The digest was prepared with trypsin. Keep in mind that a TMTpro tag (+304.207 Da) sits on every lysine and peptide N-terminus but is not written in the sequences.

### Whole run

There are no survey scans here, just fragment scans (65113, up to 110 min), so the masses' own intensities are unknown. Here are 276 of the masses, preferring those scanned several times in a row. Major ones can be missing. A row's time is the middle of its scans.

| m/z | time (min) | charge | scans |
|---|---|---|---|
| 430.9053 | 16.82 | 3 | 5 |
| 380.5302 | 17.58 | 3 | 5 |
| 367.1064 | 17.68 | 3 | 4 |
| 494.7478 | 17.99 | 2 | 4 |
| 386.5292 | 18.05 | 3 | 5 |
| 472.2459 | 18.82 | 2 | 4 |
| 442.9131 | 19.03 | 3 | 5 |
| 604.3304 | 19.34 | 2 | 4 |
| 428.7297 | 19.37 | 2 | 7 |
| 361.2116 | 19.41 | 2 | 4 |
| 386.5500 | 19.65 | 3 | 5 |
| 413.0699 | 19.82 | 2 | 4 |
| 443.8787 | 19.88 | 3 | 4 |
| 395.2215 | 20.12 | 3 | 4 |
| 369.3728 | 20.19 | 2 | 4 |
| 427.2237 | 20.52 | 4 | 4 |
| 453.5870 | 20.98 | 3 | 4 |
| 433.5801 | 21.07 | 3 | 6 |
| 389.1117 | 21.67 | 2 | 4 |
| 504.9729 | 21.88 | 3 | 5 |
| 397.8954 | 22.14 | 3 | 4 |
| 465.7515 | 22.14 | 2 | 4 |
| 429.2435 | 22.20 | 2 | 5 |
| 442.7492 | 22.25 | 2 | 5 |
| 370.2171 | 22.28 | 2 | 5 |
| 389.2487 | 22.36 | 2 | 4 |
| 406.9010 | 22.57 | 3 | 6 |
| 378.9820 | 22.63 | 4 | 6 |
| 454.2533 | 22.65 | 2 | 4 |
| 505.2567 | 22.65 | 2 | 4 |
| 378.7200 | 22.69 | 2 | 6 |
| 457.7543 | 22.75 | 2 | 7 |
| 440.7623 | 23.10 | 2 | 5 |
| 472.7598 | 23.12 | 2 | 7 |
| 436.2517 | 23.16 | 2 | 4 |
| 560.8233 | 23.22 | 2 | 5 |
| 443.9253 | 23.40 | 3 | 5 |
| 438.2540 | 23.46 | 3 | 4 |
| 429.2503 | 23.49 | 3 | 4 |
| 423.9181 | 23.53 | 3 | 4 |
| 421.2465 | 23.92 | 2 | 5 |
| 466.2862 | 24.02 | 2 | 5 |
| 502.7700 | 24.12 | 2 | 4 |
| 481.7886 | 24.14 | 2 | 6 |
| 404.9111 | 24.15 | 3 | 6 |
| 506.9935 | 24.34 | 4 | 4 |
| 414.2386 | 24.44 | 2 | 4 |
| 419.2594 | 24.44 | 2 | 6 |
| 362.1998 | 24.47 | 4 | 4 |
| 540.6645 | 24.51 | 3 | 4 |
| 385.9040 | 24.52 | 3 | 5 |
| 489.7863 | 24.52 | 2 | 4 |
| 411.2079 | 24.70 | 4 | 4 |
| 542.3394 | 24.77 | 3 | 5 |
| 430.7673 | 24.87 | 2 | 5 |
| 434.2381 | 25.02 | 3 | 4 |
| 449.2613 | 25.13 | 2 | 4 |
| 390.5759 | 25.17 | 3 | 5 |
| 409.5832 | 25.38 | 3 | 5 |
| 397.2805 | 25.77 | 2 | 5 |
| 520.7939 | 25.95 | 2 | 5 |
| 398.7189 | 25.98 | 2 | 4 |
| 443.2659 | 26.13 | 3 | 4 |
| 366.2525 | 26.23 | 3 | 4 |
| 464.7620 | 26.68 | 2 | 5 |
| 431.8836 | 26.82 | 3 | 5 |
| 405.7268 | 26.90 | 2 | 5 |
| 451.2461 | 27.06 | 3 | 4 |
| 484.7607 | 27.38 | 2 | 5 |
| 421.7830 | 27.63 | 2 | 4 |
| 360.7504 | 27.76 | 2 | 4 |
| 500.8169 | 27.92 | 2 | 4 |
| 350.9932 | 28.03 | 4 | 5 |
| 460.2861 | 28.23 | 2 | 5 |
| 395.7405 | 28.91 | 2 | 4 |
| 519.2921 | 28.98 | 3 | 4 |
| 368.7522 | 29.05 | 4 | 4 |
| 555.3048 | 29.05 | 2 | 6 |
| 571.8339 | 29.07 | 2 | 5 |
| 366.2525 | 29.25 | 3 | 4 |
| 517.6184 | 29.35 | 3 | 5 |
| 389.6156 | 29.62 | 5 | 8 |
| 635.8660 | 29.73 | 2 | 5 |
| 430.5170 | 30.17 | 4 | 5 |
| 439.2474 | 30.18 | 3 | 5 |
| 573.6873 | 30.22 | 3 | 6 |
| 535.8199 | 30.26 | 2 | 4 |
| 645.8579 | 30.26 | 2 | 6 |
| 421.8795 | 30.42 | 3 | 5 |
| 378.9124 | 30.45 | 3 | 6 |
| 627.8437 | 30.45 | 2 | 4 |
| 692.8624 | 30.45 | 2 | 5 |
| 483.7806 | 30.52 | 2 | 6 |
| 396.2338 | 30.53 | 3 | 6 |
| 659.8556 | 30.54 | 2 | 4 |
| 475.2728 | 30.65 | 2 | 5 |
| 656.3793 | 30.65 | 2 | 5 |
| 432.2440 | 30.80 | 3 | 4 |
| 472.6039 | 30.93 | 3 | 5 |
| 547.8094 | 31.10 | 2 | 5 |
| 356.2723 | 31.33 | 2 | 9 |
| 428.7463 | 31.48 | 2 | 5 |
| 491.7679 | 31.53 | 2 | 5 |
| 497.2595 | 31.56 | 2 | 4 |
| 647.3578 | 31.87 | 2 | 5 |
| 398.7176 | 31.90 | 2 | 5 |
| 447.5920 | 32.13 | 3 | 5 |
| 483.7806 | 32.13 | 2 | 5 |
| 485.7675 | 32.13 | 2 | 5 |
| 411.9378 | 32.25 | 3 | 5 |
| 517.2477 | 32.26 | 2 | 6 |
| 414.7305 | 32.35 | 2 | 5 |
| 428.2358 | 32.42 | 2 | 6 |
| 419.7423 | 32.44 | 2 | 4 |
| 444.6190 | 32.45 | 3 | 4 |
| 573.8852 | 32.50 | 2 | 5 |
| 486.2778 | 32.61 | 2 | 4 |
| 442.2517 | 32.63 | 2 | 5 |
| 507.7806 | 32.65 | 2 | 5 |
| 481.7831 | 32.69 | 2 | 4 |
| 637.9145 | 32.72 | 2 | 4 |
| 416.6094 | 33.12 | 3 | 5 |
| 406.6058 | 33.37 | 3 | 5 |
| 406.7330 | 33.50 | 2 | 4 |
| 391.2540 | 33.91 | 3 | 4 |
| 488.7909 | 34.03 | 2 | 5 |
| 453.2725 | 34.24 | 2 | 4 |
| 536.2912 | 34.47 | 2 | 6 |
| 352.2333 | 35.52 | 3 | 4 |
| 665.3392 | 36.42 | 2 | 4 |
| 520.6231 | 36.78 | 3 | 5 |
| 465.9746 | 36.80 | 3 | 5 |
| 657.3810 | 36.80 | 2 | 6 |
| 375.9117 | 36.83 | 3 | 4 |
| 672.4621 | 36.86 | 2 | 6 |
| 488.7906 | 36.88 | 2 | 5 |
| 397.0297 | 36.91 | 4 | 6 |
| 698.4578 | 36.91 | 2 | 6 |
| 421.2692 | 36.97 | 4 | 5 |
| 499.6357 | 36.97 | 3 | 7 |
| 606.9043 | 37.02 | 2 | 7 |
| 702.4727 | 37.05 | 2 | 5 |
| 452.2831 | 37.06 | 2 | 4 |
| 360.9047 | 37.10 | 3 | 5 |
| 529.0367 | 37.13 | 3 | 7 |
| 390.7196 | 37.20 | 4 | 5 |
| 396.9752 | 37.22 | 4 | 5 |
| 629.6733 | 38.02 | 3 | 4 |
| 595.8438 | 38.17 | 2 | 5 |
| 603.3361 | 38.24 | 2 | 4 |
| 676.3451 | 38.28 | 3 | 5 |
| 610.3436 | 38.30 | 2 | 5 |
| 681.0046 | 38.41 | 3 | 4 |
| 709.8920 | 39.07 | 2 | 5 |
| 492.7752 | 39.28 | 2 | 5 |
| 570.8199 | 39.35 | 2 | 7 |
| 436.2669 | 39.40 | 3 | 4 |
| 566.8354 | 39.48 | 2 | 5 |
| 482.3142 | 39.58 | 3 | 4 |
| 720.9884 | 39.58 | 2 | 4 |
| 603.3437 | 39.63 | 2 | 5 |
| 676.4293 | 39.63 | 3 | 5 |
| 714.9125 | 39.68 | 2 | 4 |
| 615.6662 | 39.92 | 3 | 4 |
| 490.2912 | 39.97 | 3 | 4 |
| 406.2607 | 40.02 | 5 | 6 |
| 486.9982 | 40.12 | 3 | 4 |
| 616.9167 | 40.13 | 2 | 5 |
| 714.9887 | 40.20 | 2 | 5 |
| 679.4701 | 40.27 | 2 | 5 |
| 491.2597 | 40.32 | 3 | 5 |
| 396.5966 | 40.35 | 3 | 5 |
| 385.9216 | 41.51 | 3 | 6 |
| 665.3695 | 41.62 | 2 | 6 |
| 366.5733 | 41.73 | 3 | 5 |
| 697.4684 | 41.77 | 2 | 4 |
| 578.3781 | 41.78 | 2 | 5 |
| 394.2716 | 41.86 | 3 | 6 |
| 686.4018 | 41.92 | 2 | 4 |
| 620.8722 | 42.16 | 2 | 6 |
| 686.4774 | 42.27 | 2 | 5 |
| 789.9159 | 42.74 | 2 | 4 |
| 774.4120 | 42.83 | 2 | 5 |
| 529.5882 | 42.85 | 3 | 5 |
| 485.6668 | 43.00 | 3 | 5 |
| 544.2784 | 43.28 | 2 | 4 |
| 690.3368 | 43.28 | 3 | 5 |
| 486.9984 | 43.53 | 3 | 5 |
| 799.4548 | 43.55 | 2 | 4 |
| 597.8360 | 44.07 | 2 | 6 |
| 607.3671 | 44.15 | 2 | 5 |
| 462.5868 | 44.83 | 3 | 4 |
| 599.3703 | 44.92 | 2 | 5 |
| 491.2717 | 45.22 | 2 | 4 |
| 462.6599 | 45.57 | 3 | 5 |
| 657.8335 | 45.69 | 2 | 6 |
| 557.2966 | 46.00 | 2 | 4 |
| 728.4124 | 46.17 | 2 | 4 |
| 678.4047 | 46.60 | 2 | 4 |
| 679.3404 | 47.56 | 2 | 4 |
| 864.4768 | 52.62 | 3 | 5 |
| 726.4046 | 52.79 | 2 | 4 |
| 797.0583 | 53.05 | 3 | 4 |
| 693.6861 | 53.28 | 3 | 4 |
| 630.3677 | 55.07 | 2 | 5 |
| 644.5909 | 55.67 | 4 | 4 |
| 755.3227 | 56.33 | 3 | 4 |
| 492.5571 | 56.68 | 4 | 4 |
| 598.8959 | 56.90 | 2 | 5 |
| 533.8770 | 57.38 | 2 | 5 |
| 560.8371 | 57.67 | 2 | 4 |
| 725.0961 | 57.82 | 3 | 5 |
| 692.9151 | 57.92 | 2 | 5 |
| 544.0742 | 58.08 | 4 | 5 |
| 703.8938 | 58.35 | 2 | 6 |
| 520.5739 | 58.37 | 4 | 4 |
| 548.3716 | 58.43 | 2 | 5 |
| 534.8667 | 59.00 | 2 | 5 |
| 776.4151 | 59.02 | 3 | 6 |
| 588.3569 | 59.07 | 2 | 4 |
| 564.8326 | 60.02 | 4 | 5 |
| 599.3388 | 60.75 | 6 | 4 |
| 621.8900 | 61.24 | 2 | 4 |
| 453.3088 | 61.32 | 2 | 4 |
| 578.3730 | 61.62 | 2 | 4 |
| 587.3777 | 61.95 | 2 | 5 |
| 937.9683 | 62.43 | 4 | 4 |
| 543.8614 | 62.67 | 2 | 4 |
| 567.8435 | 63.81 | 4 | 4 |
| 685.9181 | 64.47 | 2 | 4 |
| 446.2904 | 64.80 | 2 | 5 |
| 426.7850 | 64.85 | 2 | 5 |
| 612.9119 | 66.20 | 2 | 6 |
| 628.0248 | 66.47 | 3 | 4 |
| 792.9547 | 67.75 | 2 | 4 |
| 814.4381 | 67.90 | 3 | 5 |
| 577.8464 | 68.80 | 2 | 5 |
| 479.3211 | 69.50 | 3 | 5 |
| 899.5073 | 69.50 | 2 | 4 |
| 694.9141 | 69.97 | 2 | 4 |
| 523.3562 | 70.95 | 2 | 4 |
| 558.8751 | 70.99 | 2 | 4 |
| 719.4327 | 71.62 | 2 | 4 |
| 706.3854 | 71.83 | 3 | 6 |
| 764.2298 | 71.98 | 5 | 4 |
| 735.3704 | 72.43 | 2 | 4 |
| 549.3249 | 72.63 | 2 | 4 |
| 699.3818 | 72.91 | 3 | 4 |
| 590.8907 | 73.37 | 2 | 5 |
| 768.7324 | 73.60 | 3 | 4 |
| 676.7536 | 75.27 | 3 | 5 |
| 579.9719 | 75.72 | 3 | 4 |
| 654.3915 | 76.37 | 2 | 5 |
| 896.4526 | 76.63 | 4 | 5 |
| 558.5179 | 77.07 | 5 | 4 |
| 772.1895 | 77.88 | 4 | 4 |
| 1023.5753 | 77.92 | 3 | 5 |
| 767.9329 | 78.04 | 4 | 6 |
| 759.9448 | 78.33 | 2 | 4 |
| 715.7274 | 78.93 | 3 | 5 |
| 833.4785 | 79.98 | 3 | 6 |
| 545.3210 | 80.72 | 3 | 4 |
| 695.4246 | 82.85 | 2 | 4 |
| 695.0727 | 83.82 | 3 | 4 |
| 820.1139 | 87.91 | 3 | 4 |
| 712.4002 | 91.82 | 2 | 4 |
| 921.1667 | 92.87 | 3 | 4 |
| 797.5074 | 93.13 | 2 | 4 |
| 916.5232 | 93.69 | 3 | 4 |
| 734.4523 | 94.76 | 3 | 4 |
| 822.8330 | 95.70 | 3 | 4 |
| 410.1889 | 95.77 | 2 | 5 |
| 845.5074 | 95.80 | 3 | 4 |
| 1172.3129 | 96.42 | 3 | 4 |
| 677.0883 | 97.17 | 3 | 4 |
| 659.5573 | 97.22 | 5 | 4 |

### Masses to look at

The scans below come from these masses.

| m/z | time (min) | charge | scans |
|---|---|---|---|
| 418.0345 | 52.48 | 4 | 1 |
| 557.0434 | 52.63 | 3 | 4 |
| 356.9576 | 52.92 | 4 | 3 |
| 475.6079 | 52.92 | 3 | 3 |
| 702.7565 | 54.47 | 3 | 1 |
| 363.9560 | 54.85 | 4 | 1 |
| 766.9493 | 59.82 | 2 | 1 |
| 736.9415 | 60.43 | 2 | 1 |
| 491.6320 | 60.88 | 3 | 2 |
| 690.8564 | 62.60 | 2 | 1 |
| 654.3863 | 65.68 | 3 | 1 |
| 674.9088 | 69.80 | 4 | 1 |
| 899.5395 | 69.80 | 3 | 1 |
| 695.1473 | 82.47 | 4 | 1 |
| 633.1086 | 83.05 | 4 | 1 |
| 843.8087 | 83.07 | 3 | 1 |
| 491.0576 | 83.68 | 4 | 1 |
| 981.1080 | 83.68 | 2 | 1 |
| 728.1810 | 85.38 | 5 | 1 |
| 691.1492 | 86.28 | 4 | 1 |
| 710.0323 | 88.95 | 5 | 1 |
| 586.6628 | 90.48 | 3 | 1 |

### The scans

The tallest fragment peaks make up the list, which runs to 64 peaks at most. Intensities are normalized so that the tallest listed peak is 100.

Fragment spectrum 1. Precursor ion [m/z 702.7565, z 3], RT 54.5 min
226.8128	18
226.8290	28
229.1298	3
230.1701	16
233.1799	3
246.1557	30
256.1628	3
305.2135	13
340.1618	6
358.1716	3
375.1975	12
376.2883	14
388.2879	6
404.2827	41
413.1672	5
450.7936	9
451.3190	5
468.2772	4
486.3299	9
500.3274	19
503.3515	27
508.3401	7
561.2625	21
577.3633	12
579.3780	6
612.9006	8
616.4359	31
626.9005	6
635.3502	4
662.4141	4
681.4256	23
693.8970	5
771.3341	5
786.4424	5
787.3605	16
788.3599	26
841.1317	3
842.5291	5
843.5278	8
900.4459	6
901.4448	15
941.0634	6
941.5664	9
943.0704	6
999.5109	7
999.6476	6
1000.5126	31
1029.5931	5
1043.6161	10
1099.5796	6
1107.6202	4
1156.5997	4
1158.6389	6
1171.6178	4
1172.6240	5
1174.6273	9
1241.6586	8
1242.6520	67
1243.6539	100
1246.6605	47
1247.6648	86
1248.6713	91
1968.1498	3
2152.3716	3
Fragment ions:
y1 451.3190
y2 508.3401
y3 579.3780
y8 1107.6202
b1 468.2772
b2²⁺ 450.7936
b3 999.6476
b3²⁺ 500.3274
b5²⁺ 577.3633
b6²⁺ 626.9005
y4-CH4SO 662.4141
y8-CH4SO 1043.6161
p-CH4SO³⁺ 681.4256
whole tag 305.2135
Candidate: YKVPGVQM[+15.9949]AGK
Probability: 90%
Probably mixed in: VVLPEGEEAR (2+), giving y2 246.1557, y3 375.1975, b2 503.3515, y5 561.2625, b3 616.4359, y7 787.3605, b5 842.5291, y8 900.4459, y9 999.5109

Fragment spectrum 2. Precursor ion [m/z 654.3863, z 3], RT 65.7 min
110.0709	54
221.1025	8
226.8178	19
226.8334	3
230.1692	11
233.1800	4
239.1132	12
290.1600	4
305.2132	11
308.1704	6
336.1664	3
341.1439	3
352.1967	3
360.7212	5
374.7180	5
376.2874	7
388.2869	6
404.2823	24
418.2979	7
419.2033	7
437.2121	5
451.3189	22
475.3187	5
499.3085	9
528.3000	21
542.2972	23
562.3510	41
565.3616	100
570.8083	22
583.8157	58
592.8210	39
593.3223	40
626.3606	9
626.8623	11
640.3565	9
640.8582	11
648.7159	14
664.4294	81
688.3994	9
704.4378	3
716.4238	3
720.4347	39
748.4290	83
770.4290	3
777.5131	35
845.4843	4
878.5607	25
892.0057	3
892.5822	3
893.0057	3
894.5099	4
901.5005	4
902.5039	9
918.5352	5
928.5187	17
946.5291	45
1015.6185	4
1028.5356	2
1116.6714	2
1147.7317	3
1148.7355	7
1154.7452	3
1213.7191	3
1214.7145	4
Fragment ions:
y1 451.3189
y3 565.3616
y4 664.4294
y5 777.5131
y6 878.5607
y7 1015.6185
y8 1116.6714
y9 1213.7191
b1 404.2823
b3 562.3510
b4 748.4290
b5 845.4843
b6 946.5291
b7²⁺ 542.2972
b8²⁺ 592.8210
y7-H2O²⁺ 499.3085
y12-H2O²⁺ 770.4290
b6-H2O 928.5187
b8-H2O²⁺ 583.8157
b9-H2O²⁺ 640.3565
a1 376.2874
a4 720.4347
a6 918.5352
p-NH3³⁺ 648.7159
internal TH-H2O 221.1025
internal TH 239.1132
internal PTH 336.1664
internal HTI 352.1967
internal PTHT 437.2121
H immonium 110.0709
whole tag 305.2132
b8²⁺ 13C 593.3223
b9-H2O²⁺ 13C 640.8582
y9 13C 1214.7145
Candidate: VTGWPTHTIVGGK
Probability: 99%

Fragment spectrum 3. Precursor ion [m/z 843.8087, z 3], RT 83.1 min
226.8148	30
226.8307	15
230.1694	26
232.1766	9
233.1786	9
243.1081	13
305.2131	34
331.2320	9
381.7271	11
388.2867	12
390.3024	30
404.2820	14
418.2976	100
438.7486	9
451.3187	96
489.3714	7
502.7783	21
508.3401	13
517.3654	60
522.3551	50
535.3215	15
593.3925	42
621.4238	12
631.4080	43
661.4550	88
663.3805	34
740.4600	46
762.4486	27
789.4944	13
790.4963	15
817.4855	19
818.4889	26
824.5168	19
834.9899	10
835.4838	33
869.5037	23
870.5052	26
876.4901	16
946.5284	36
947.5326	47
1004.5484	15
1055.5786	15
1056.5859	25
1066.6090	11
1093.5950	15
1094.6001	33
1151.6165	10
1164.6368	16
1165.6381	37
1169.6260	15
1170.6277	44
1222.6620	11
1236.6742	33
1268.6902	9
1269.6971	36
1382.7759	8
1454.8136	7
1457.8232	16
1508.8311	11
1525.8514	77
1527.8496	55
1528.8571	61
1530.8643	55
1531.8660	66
Fragment ions:
y1 451.3187
y3 661.4550
y3²⁺ 331.2320
y4 824.5168
y6 1066.6090
b1 404.2820
b2 535.3215
b3 663.3805
b4 762.4486
b5 876.4901
b6 1004.5484
b7 1151.6165
b8 1222.6620
y10-NH3 1508.8311
whole tag 305.2131
Candidate: VMQVNQFAQLNQYPLK
Probability: 99%
Probably mixed in: LVNWEFAAK (2+), giving b2 517.3654, y2 522.3551, y3 593.3925, b3 631.4080, y4 740.4600, b4 817.4855, y5 869.5037, b5 946.5284, y6 1055.5786, b6 1093.5950, b7 1164.6368, y7 1169.6260, y8 1268.6902

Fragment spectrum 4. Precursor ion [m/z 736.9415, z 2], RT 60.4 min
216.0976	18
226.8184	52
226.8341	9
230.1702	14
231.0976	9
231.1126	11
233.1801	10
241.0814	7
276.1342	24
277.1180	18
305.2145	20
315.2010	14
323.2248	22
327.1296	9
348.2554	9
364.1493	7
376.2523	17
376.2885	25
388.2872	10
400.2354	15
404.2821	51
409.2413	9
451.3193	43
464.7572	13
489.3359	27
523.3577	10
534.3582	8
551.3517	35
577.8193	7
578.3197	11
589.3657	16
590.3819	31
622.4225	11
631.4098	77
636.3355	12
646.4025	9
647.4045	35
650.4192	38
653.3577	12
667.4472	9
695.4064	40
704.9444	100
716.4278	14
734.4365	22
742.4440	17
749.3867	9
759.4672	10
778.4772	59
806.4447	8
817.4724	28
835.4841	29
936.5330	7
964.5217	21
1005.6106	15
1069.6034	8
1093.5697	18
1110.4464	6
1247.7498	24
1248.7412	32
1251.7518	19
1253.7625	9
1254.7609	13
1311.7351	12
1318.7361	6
Fragment ions:
y1 451.3193
y3 695.4064
y6 1069.6034
b1 404.2821
b2 551.3517
b3 650.4192
b4 778.4772
y2-CH4SO 534.3582
y3-CH4SO 631.4098
y4-CH4SO 759.4672
y4-NH3 806.4447
y6-CH4SO 1005.6106
a1 376.2885
a2 523.3577
a3 622.4225
p-CH4SO²⁺ 704.9444
whole tag 305.2145
Candidate: VFVQPM[+15.9949]K
Probability: 95%

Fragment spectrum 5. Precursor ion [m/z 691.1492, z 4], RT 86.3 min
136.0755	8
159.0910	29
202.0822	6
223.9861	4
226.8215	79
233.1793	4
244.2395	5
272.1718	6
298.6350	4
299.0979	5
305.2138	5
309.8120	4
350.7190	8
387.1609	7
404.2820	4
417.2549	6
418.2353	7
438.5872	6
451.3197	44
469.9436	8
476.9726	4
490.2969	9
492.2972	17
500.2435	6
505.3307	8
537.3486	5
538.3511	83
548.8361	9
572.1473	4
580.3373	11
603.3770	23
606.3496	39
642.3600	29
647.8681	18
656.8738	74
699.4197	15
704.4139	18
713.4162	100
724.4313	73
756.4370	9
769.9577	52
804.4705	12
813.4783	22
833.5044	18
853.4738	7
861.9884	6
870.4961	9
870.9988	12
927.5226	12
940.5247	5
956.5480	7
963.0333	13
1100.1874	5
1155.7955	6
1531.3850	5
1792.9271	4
Fragment ions:
y1 451.3197
y2 538.3511
y3 724.4313
b3²⁺ 492.2972
b4²⁺ 548.8361
b5²⁺ 606.3496
b6²⁺ 656.8738
b7²⁺ 713.4162
b8²⁺ 769.9577
b9²⁺ 813.4783
b10²⁺ 870.4961
b11²⁺ 927.5226
b12²⁺ 963.0333
b6-H2O²⁺ 647.8681
b7-H2O²⁺ 704.4139
b9-H2O²⁺ 804.4705
b10-NH3²⁺ 861.9884
internal SN 202.0822
internal SNNA 387.1609
W immonium 159.0910
whole tag 305.2138
b10²⁺ 13C 870.9988
Candidate: MKDIDTLISNNALWSK
Probability: 99%

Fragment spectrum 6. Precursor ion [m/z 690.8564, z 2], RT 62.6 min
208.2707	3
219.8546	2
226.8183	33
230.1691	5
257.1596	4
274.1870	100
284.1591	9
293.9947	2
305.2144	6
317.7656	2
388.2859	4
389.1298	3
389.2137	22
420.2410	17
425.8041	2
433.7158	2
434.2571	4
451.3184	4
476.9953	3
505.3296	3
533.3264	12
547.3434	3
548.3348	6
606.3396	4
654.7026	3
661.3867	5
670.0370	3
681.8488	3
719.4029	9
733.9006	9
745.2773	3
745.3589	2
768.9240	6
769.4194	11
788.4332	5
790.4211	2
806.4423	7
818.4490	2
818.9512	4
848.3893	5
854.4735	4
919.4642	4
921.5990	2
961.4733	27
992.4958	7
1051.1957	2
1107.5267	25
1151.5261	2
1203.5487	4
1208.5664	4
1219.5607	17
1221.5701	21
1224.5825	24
Fragment ions:
y2 274.1870
y3 389.2137
y7 848.3893
y8 961.4733
b1 420.2410
b2 533.3264
b3 719.4029
b4 806.4423
b6 992.4958
b7 1107.5267
y2-NH3 257.1596
b4-H2O 788.4332
a2 505.3296
p-H2O²⁺ 681.8488
internal SADD 389.1298
whole tag 305.2144
Candidate: DLWSADDVR
Probability: 99%

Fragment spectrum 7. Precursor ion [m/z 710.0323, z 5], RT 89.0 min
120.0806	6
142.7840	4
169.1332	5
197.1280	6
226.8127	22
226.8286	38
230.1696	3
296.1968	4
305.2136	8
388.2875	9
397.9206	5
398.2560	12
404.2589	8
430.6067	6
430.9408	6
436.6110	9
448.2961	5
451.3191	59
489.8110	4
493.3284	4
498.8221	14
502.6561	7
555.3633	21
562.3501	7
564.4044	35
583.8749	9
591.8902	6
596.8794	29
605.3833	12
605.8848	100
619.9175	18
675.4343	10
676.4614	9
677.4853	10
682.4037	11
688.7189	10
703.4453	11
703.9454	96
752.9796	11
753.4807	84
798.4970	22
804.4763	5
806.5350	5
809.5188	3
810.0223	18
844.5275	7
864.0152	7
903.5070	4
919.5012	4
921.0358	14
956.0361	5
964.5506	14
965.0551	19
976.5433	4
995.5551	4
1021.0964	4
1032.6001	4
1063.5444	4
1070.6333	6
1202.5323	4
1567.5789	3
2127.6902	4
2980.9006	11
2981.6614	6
Fragment ions:
y1 451.3191
y2 564.4044
y3 677.4853
y4 806.5350
y5²⁺ 619.9175
y6²⁺ 676.4614
y8²⁺ 798.4970
y9²⁺ 864.0152
y10²⁺ 921.0358
y11²⁺ 964.5506
y12²⁺ 1021.0964
y13²⁺ 1070.6333
b3²⁺ 448.2961
b4²⁺ 498.8221
b5²⁺ 555.3633
b6²⁺ 605.8848
b8²⁺ 703.9454
b9²⁺ 753.4807
b10²⁺ 810.0223
y11-NH3²⁺ 956.0361
b4-H2O²⁺ 489.8110
b6-H2O²⁺ 596.8794
b11-H2O²⁺ 844.5275
internal PV-CO 169.1332
internal PV 197.1280
internal PVV 296.1968
internal KE 562.3501
internal EIK 675.4343
internal EIKE 804.4763
whole tag 305.2136
y11²⁺ 13C 965.0551
Candidate: AKSTLTPVVISNMDEIKELIK
Probability: 99%

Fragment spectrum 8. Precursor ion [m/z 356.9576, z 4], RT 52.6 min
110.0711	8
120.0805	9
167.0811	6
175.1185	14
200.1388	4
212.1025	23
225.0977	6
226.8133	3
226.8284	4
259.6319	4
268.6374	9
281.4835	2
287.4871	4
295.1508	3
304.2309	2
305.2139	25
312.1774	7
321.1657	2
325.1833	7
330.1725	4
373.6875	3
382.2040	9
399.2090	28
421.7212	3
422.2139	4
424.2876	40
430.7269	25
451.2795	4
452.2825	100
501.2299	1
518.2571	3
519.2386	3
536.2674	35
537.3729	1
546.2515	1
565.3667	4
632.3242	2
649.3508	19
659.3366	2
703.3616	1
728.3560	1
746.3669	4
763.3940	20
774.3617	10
Fragment ions:
y1 175.1185
y2 312.1774
y3 399.2090
y4 536.2674
y4²⁺ 268.6374
y5 649.3508
y5²⁺ 325.1833
y6 763.3940
y6²⁺ 382.2040
y7²⁺ 430.7269
y7³⁺ 287.4871
b1 452.2825
b2 565.3667
y2-NH3 295.1508
y4-H2O 518.2571
y4-NH3 519.2386
y4-H2O²⁺ 259.6319
y5-NH3 632.3242
y6-NH3 746.3669
y6-NH3²⁺ 373.6875
y7-H2O²⁺ 421.7212
y7-NH3²⁺ 422.2139
a1 424.2876
a2 537.3729
internal PN 212.1025
internal HS 225.0977
H immonium 110.0711
F immonium 120.0805
whole tag 305.2139
Candidate: FLPNLHSHR
Probability: 99%

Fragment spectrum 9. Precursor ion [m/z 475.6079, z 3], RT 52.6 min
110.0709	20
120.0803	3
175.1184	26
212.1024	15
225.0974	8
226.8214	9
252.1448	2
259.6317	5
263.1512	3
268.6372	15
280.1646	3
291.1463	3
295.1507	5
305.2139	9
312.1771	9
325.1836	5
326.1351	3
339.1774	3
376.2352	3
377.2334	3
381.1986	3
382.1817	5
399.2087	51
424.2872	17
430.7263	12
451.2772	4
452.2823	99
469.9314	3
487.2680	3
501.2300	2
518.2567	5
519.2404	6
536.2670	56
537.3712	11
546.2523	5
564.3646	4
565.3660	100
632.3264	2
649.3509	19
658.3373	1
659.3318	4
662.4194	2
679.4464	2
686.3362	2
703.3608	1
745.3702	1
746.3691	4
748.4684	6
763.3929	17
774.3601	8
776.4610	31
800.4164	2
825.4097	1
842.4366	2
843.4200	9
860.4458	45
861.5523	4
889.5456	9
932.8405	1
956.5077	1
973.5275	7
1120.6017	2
The same neutral mass as scan 8, at another charge and at about the same time. The peaks in common include that scan's y1, y2, y3, y4, y4²⁺, y5, y6 and y7²⁺.
Fragment ions:
y1 175.1184
y2 312.1771
y3 399.2087
y4 536.2670
y4²⁺ 268.6372
y5 649.3509
y6 763.3929
y7 860.4458
y7²⁺ 430.7263
y8 973.5275
y8²⁺ 487.2680
y8³⁺ 325.1836
b1 452.2823
b2 565.3660
b3 662.4194
b4 776.4610
b5 889.5456
y2-NH3 295.1507
y3-H2O 381.1986
y3-NH3 382.1817
y4-H2O 518.2567
y4-NH3 519.2404
y4-H2O²⁺ 259.6317
y5-NH3 632.3264
y6-NH3 746.3691
y7-H2O 842.4366
y7-NH3 843.4200
y8-NH3 956.5077
a1 424.2872
a2 537.3712
a4 748.4684
a5 861.5523
p-NH3³⁺ 469.9314
internal PN 212.1024
internal HS 225.0974
internal PNLHSH 686.3362
H immonium 110.0709
F immonium 120.0803
whole tag 305.2139
Candidate: FLPNLHSHR
Probability: 99%

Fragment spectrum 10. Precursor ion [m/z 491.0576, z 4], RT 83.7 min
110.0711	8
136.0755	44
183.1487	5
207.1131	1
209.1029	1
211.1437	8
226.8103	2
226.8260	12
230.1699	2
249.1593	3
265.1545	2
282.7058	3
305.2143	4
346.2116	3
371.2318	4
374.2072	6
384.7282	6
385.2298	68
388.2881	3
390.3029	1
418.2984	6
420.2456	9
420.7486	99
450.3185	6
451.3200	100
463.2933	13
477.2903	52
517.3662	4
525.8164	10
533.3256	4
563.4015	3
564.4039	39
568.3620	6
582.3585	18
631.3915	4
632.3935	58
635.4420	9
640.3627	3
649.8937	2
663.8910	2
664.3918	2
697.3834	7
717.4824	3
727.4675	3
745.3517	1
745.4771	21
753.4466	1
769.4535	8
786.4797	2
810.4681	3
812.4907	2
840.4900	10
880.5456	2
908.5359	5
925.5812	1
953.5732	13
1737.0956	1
Fragment ions:
y1 451.3200
y2 564.4039
y2²⁺ 282.7058
y3 635.4420
b1 420.2456
b2 533.3256
b3 632.3935
b4 769.4535
b4²⁺ 385.2298
b5 840.4900
b5²⁺ 420.7486
b6 953.5732
b6²⁺ 477.2903
b7²⁺ 525.8164
b8²⁺ 582.3585
b9²⁺ 663.8910
a5 812.4907
a6 925.5812
internal IP-CO 183.1487
internal HA 209.1029
internal IP 211.1437
internal PLY 374.2072
H immonium 110.0711
Y immonium 136.0755
whole tag 305.2143
b9²⁺ 13C 664.3918
Candidate: DLVHAIPLYAIK
Probability: 99%

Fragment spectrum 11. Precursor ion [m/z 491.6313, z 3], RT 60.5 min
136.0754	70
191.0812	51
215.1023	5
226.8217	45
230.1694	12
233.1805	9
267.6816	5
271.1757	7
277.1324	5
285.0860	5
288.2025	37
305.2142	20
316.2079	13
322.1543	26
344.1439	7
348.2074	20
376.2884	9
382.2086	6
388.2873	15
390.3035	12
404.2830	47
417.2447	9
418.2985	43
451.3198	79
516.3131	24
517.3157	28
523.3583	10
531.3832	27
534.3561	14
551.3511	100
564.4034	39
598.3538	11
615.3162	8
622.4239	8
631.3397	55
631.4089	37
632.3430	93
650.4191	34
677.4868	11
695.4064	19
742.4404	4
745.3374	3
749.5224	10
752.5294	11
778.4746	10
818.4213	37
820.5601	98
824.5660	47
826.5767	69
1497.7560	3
The same neutral mass as scan 4, at another charge and at about the same time. The peaks in common include that scan's b1, b2, b3, b4, y1 and y3.
Fragment ions:
y1 451.3198
y2 598.3538
y3 695.4064
y3²⁺ 348.2074
b1 404.2830
b2 551.3511
b3 650.4191
b4 778.4746
y2-CH4SO 534.3561
y3-CH4SO 631.4089
y3-CH4SO²⁺ 316.2079
a1 376.2884
a2 523.3583
a3 622.4239
whole tag 305.2142
Candidate: VFVQPM[+15.9949]K
Probability: 99%

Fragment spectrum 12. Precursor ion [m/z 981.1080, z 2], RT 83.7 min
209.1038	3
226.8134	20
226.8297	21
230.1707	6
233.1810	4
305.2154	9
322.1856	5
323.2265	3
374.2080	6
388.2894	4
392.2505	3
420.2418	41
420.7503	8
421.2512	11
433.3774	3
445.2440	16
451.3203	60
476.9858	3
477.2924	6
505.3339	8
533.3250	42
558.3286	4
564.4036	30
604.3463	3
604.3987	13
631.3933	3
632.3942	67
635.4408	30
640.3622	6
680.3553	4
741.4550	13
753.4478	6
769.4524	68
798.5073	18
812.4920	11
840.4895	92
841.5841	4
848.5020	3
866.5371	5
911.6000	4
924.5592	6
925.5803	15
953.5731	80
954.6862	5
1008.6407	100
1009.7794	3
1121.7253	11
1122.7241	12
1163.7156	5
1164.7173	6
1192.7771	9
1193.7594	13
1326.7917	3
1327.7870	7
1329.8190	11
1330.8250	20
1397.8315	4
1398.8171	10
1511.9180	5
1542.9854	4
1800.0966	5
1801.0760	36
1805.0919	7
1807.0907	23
The same neutral mass as scan 10, in a different charge state and at about the same time. Shared peaks include scan 10's b3, b4, b5, b6, b6²⁺, y1, y2 and y3.
Fragment ions:
y1 451.3203
y2 564.4036
y3 635.4408
y4 798.5073
y6 1008.6407
y7 1121.7253
y9 1329.8190
b1 420.2418
b2 533.3250
b3 632.3942
b4 769.4524
b5 840.4895
b6 953.5731
b6²⁺ 477.2924
b8 1163.7156
a1 392.2505
a2 505.3339
a3 604.3987
a4 741.4550
a5 812.4920
a6 925.5803
internal HA 209.1038
internal HAI 322.1856
internal PLY 374.2080
internal PLYA 445.2440
internal PLYAI 558.3286
whole tag 305.2154
y7 13C 1122.7241
b8 13C 1164.7173
Candidate: DLVHAIPLYAIK
Probability: 99%

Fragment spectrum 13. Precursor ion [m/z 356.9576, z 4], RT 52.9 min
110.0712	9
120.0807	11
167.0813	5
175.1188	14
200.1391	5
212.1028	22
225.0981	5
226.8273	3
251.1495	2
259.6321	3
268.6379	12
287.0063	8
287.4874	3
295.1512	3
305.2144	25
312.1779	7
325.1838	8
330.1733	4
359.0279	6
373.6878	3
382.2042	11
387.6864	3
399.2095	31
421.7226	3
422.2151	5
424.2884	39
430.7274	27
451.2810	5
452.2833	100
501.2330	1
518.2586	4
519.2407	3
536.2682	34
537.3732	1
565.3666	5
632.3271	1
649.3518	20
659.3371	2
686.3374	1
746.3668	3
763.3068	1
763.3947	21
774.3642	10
Same precursor as scan 8 and at about the same time. Recurring here: scan 8's y4, y4²⁺, y5, y5²⁺, y6, y6²⁺, y7²⁺ and y7³⁺.
Fragment ions:
y1 175.1188
y2 312.1779
y3 399.2095
y4 536.2682
y4²⁺ 268.6379
y5 649.3518
y5²⁺ 325.1838
y6 763.3947
y6²⁺ 382.2042
y7²⁺ 430.7274
y7³⁺ 287.4874
b1 452.2833
b2 565.3666
y2-NH3 295.1512
y4-H2O 518.2586
y4-NH3 519.2407
y4-H2O²⁺ 259.6321
y5-NH3 632.3271
y6-NH3 746.3668
y6-NH3²⁺ 373.6878
y7-H2O²⁺ 421.7226
y7-NH3²⁺ 422.2151
a1 424.2884
a2 537.3732
internal PN 212.1028
internal HS 225.0981
internal LH 251.1495
internal PNLHSH 686.3374
H immonium 110.0712
F immonium 120.0807
whole tag 305.2144
Candidate: FLPNLHSHR
Probability: 99%

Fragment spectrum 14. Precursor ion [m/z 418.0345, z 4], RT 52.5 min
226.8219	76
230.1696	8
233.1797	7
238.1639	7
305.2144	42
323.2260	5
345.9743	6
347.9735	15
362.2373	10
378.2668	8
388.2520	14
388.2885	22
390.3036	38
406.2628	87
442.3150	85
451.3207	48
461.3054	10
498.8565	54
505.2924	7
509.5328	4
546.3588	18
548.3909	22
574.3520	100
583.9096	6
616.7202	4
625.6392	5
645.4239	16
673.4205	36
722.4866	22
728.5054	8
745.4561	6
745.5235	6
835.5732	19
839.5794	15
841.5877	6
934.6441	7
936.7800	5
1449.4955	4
Fragment ions:
y1 451.3207
y2²⁺ 442.3150
y3²⁺ 498.8565
y4²⁺ 548.3909
y5²⁺ 583.9096
b1 406.2628
b3 574.3520
b4 673.4205
a1 378.2668
a3 546.3588
a4 645.4239
whole tag 305.2144
Candidate: TPAVIKK
Probability: 99%

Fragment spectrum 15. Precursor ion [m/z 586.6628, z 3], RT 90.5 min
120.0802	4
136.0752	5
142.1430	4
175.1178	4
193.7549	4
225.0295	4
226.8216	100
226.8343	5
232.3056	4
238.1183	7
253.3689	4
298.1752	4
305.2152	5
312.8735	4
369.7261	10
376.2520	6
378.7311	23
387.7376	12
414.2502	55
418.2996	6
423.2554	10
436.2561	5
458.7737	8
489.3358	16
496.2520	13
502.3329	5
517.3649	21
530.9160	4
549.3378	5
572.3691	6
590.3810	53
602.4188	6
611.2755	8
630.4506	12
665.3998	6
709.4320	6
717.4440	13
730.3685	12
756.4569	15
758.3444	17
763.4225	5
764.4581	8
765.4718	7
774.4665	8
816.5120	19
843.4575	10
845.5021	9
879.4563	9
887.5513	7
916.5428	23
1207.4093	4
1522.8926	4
Fragment ions:
y1 175.1178
y4 496.2520
y5 611.2755
y6 758.3444
b1 376.2520
b2 489.3358
b3 602.4188
b4 717.4440
b6 887.5513
F immonium 120.0802
Y immonium 136.0752
whole tag 305.2152
Candidate: ALIDLGLFDYSAR
Probability: 95%

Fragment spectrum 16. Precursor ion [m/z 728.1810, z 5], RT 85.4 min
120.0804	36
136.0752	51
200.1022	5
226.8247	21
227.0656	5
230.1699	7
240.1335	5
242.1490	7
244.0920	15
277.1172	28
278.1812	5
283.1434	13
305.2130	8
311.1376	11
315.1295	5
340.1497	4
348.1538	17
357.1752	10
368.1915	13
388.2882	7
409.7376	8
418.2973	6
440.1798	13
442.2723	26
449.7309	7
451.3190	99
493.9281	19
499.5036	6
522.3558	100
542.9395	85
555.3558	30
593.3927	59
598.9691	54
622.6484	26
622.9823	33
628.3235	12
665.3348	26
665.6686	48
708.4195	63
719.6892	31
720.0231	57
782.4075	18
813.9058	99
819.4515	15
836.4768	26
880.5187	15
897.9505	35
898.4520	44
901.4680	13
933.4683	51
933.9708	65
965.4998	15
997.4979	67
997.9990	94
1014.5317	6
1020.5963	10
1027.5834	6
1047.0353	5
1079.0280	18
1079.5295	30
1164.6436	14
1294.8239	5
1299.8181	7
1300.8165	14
Fragment ions:
y1 451.3190
y2 522.3558
y3 593.3927
y4 708.4195
y5 836.4768
y7 1020.5963
b1 442.2723
b2 555.3558
b2²⁺ 278.1812
b5 880.5187
b6 1027.5834
b7 1164.6436
b10³⁺ 493.9281
b11²⁺ 813.9058
b11³⁺ 542.9395
b13²⁺ 897.9505
b13³⁺ 598.9691
b14²⁺ 933.4683
b14³⁺ 622.6484
b15²⁺ 997.4979
b15³⁺ 665.3348
b16²⁺ 1079.0280
b16³⁺ 719.6892
y5-NH3 819.4515
y5-H2O²⁺ 409.7376
internal AQ 200.1022
internal PAA 240.1335
internal LQ 242.1490
internal QD 244.0920
internal FE 277.1172
internal YF-CO 283.1434
internal YF 311.1376
internal QDA 315.1295
internal FEA 348.1538
internal LQD 357.1752
internal PAAQ 368.1915
internal YFE 440.1798
F immonium 120.0804
Y immonium 136.0752
whole tag 305.2130
b14³⁺ 13C 622.9823
b15³⁺ 13C 665.6686
b16³⁺ 13C 720.0231
b13²⁺ 13C 898.4520
b14²⁺ 13C 933.9708
b15²⁺ 13C 997.9990
b16²⁺ 13C 1079.5295
Candidate: HLPLDFHPM[+15.9949]AM[+15.9949]PAAQYFEAIALQDAAK
Probability: 99%

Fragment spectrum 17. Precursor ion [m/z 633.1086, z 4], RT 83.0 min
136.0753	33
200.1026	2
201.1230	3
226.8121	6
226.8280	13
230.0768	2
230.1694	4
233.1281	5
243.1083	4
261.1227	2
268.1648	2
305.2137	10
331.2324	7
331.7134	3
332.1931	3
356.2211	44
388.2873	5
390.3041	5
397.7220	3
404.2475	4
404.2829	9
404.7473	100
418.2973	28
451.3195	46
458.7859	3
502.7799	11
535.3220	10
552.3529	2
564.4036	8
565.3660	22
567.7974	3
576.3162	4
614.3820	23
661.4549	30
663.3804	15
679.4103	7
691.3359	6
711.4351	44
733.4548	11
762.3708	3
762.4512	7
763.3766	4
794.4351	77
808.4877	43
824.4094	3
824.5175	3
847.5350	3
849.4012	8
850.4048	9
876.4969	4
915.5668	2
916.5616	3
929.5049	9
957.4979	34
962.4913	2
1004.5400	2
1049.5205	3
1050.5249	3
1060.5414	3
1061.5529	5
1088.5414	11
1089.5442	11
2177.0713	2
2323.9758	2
The same neutral mass as scan 3, in a different charge state and at about the same time. The peaks in common include that scan's b3, b4, b5, b6, y1, y3, y3²⁺ and y4.
Fragment ions:
y1 451.3195
y2 564.4036
y3 661.4549
y3²⁺ 331.2324
y4 824.5175
b1 404.2829
b2 535.3220
b3 663.3804
b4 762.4512
b5 876.4969
b6 1004.5400
y4-NH3²⁺ 404.2475
Y immonium 136.0753
whole tag 305.2137
Candidate: VMQVNQFAQLNQYPLK
Probability: 99%
Probably mixed in: IFPAISLSAAQETSR (3+), giving b2 565.3660, y6 691.3359, b4 733.4548, y7 762.3708, y8 849.4012, y9 962.4913, y10 1049.5205

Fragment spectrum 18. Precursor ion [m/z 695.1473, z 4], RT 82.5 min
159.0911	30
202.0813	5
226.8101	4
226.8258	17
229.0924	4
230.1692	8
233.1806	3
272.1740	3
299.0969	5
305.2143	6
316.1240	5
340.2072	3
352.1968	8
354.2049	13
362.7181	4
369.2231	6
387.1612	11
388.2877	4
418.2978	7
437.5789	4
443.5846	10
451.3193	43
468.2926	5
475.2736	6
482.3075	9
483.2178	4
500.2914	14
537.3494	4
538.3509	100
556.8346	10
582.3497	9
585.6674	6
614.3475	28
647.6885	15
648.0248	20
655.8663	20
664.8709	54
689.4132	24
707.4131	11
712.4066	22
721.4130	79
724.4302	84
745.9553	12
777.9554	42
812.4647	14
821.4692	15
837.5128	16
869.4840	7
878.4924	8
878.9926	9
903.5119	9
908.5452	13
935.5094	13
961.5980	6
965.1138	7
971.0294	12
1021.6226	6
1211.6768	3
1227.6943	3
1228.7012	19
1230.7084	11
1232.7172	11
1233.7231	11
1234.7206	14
Relative to scan 5, the neutral mass is about 15.99 Da heavier. The peaks in common include scan 5's y1, y2 and y3. Moved by the same mass, divided by the ion's charge: that scan's b3²⁺ to 500.2914, b4²⁺ to 556.8346, b5²⁺ to 614.3475, b6²⁺ to 664.8709, b7²⁺ to 721.4130.
Fragment ions:
y1 451.3193
y2 538.3509
y3 724.4302
y3²⁺ 362.7181
y4 837.5128
y5 908.5452
b3²⁺ 500.2914
b4²⁺ 556.8346
b5 1227.6943
b5²⁺ 614.3475
b6²⁺ 664.8709
b7²⁺ 721.4130
b8²⁺ 777.9554
b9²⁺ 821.4692
b10²⁺ 878.4924
b11²⁺ 935.5094
b12²⁺ 971.0294
y3-NH3²⁺ 354.2049
b6-H2O²⁺ 655.8663
b7-H2O²⁺ 712.4066
b9-H2O²⁺ 812.4647
b10-H2O²⁺ 869.4840
internal SN 202.0813
internal NN 229.0924
internal SNN 316.1240
internal SNNA 387.1612
W immonium 159.0911
whole tag 305.2143
b10²⁺ 13C 878.9926
Candidate: M[+15.9949]KDIDTLISNNALWSK
Probability: 99%

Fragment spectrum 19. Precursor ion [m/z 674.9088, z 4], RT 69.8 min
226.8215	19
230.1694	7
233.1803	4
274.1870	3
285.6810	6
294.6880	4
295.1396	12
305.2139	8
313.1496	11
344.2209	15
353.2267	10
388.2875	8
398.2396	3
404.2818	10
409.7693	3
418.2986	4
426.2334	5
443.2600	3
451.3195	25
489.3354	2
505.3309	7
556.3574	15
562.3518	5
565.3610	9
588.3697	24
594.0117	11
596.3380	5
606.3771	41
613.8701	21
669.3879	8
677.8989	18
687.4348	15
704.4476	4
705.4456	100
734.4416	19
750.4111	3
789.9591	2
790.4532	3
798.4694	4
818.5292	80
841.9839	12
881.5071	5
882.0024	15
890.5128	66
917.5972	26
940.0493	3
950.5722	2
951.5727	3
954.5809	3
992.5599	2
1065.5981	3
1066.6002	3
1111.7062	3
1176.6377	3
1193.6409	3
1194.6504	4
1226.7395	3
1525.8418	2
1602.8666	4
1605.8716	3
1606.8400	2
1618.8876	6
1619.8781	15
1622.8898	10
Fragment ions:
y1 451.3195
y2 565.3610
y4 1111.7062
y4²⁺ 556.3574
y5 1226.7395
y5²⁺ 613.8701
y6²⁺ 677.8989
y7²⁺ 734.4416
y8²⁺ 798.4694
y9²⁺ 841.9839
y10²⁺ 890.5128
y10³⁺ 594.0117
y11²⁺ 940.0493
b1 404.2818
b2 505.3309
b3 606.3771
b4 705.4456
b5 818.5292
b6 917.5972
y6-NH3²⁺ 669.3879
y8-NH3²⁺ 789.9591
y10-H2O²⁺ 881.5071
y10-NH3²⁺ 882.0024
b3-H2O 588.3697
b4-H2O 687.4348
internal PSQ-H2O 295.1396
internal PSQ 313.1496
internal PSQL 426.2334
whole tag 305.2139
Candidate: VTTVLVPSQLQDKNNK
Probability: 99%

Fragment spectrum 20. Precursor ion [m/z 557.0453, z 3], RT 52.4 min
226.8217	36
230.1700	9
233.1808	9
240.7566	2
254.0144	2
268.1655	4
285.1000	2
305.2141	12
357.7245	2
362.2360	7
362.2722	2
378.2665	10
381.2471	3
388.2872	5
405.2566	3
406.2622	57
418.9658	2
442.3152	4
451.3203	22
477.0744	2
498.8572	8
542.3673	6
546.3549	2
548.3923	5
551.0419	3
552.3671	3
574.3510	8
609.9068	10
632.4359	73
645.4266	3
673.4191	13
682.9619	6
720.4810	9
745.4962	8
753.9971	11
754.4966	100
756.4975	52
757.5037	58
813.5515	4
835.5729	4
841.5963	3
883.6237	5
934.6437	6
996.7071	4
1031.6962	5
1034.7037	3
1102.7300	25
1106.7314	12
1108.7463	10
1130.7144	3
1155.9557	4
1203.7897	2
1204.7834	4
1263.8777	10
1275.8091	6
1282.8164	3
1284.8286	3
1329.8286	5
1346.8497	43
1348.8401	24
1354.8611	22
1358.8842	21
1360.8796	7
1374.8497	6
The same neutral mass as scan 14, in a different charge state and at about the same time. The peaks in common include that scan's b1, b3, b4, y1, y2²⁺, y3²⁺ and y4²⁺.
Fragment ions:
y1 451.3203
y2 883.6237
y2²⁺ 442.3152
y3 996.7071
y3²⁺ 498.8572
y4²⁺ 548.3923
y6²⁺ 632.4359
b1 406.2622
b3 574.3510
b4 673.4191
b6²⁺ 609.9068
a1 378.2665
a3 546.3549
a4 645.4266
p-H2O³⁺ 551.0419
internal PAV 268.1655
internal PAVI 381.2471
internal PAVIK 813.5515
whole tag 305.2141
Candidate: TPAVIKK
Probability: 95%

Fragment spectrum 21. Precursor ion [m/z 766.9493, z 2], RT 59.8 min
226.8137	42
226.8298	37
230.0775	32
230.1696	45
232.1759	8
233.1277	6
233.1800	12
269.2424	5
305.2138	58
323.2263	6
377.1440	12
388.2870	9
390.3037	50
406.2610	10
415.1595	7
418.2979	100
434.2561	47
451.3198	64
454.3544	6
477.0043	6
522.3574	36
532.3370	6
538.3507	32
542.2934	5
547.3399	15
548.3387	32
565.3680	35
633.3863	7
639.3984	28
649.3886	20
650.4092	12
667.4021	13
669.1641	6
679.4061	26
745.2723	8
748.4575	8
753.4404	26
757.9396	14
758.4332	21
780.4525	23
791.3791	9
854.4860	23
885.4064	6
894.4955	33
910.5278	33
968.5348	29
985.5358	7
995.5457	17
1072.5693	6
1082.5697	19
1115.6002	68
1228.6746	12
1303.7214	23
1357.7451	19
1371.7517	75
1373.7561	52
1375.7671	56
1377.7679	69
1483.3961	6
Fragment ions:
y1 451.3198
y2 538.3507
y3 639.3984
y4 753.4404
y5 854.4860
y6 968.5348
y7 1115.6002
b1 418.2979
b2 565.3680
b3 679.4061
b4 780.4525
b5 894.4955
b6 995.5457
b7 1082.5697
a1 390.3037
p-H2O²⁺ 757.9396
p-NH3²⁺ 758.4332
whole tag 305.2138
Candidate: IFNTNTSK
Probability: 99%

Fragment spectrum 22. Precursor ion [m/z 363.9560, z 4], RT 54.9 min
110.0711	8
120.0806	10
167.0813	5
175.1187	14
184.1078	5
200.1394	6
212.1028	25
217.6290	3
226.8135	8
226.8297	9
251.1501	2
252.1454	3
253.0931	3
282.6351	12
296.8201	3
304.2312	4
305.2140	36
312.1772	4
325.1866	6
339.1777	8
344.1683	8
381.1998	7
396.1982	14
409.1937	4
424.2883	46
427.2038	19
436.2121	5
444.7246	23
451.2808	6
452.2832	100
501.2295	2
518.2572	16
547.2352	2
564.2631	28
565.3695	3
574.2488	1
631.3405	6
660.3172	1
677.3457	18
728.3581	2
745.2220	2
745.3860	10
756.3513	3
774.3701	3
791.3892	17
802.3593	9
Relative to scan 9, this peptide measures about 27.99 Da heavier. Recurring here: that scan's b1, b2, y1 and y2. Moved by the same mass, divided by the ion's charge: that scan's y3 to 427.2038, y4 to 564.2631, y4²⁺ to 282.6351, y5 to 677.3457, y6 to 791.3892.
Fragment ions:
y1 175.1187
y2 312.1772
y3 427.2038
y4 564.2631
y4²⁺ 282.6351
y5 677.3457
y5²⁺ 339.1777
y6 791.3892
y6²⁺ 396.1982
y7²⁺ 444.7246
y7³⁺ 296.8201
b1 452.2832
b2 565.3695
y3-H2O 409.1937
y4-NH3 547.2352
y5-NH3 660.3172
y6-NH3 774.3701
y7-NH3²⁺ 436.2121
b8-NH3²⁺ 631.3405
a1 424.2883
internal PN-CO 184.1078
internal PN 212.1028
internal LH 251.1501
internal HS[+27.9949] 253.0931
internal LPN 325.1866
H immonium 110.0711
F immonium 120.0806
whole tag 305.2140
Candidate: FLPNLHS[+27.9949]HR
Probability: 90%

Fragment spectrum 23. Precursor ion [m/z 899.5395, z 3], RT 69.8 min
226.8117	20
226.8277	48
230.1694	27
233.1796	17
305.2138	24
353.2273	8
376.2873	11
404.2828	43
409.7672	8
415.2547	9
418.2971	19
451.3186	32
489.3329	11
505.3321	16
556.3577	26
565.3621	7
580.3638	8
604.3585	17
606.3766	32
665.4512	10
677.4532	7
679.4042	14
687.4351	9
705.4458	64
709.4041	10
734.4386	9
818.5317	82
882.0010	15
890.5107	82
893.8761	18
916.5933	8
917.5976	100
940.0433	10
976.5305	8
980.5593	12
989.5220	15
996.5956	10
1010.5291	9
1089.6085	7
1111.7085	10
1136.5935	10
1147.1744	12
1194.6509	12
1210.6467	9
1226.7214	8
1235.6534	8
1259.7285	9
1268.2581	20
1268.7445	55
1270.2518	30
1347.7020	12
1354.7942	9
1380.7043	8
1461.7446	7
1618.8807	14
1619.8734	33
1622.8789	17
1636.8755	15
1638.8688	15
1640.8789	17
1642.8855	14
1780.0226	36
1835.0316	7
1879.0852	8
Same neutral mass as scan 19, at another charge and at about the same time. The peaks in common include that scan's y1, y2, y4, y4²⁺, y5, y7²⁺, y10²⁺ and y11²⁺.
Fragment ions:
y1 451.3186
y2 565.3621
y3 679.4042
y4 1111.7085
y4²⁺ 556.3577
y5 1226.7214
y6 1354.7942
y7²⁺ 734.4386
y10 1780.0226
y10²⁺ 890.5107
y11 1879.0852
y11²⁺ 940.0433
y12²⁺ 996.5956
y15²⁺ 1147.1744
b1 404.2828
b2 505.3321
b3 606.3766
b4 705.4458
b5 818.5317
b6 917.5976
y10-NH3²⁺ 882.0010
b4-H2O 687.4351
a1 376.2873
a4 677.4532
p-NH3³⁺ 893.8761
internal TTVL 415.2547
whole tag 305.2138
Candidate: VTTVLVPSQLQDKNNK
Probability: 99%
Probably mixed in: LADVDSAIEEK (2+), giving b2 489.3329, y2 580.3638, b3 604.3585, y3 709.4041, b7 976.5305, y6 980.5593, b8 1089.6085, y8 1194.6509, b10 1347.7020

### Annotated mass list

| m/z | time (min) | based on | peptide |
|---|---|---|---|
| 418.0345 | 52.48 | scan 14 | TPAVIKK |
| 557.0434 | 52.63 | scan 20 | TPAVIKK |
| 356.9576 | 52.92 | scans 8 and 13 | FLPNLHSHR |
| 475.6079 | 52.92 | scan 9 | FLPNLHSHR |
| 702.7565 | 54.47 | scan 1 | YKVPGVQM[+15.9949]AGK |
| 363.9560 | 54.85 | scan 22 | FLPNLHS[+27.9949]HR |
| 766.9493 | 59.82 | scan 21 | IFNTNTSK |
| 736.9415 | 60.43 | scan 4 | VFVQPM[+15.9949]K |
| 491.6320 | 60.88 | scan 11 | VFVQPM[+15.9949]K |
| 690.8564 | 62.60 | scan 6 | DLWSADDVR |
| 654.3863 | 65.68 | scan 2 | VTGWPTHTIVGGK |
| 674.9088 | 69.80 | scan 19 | VTTVLVPSQLQDKNNK |
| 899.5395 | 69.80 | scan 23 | VTTVLVPSQLQDKNNK |
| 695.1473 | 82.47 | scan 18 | M[+15.9949]KDIDTLISNNALWSK |
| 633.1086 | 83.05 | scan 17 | VMQVNQFAQLNQYPLK |
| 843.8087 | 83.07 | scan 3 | VMQVNQFAQLNQYPLK |
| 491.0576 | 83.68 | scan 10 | DLVHAIPLYAIK |
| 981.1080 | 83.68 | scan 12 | DLVHAIPLYAIK |
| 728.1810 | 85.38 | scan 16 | HLPLDFHPM[+15.9949]AM[+15.9949]PAAQYFEAIALQDAAK |
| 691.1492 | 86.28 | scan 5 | MKDIDTLISNNALWSK |
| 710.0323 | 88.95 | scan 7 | AKSTLTPVVISNMDEIKELIK |
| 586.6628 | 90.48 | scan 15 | ALIDLGLFDYSAR |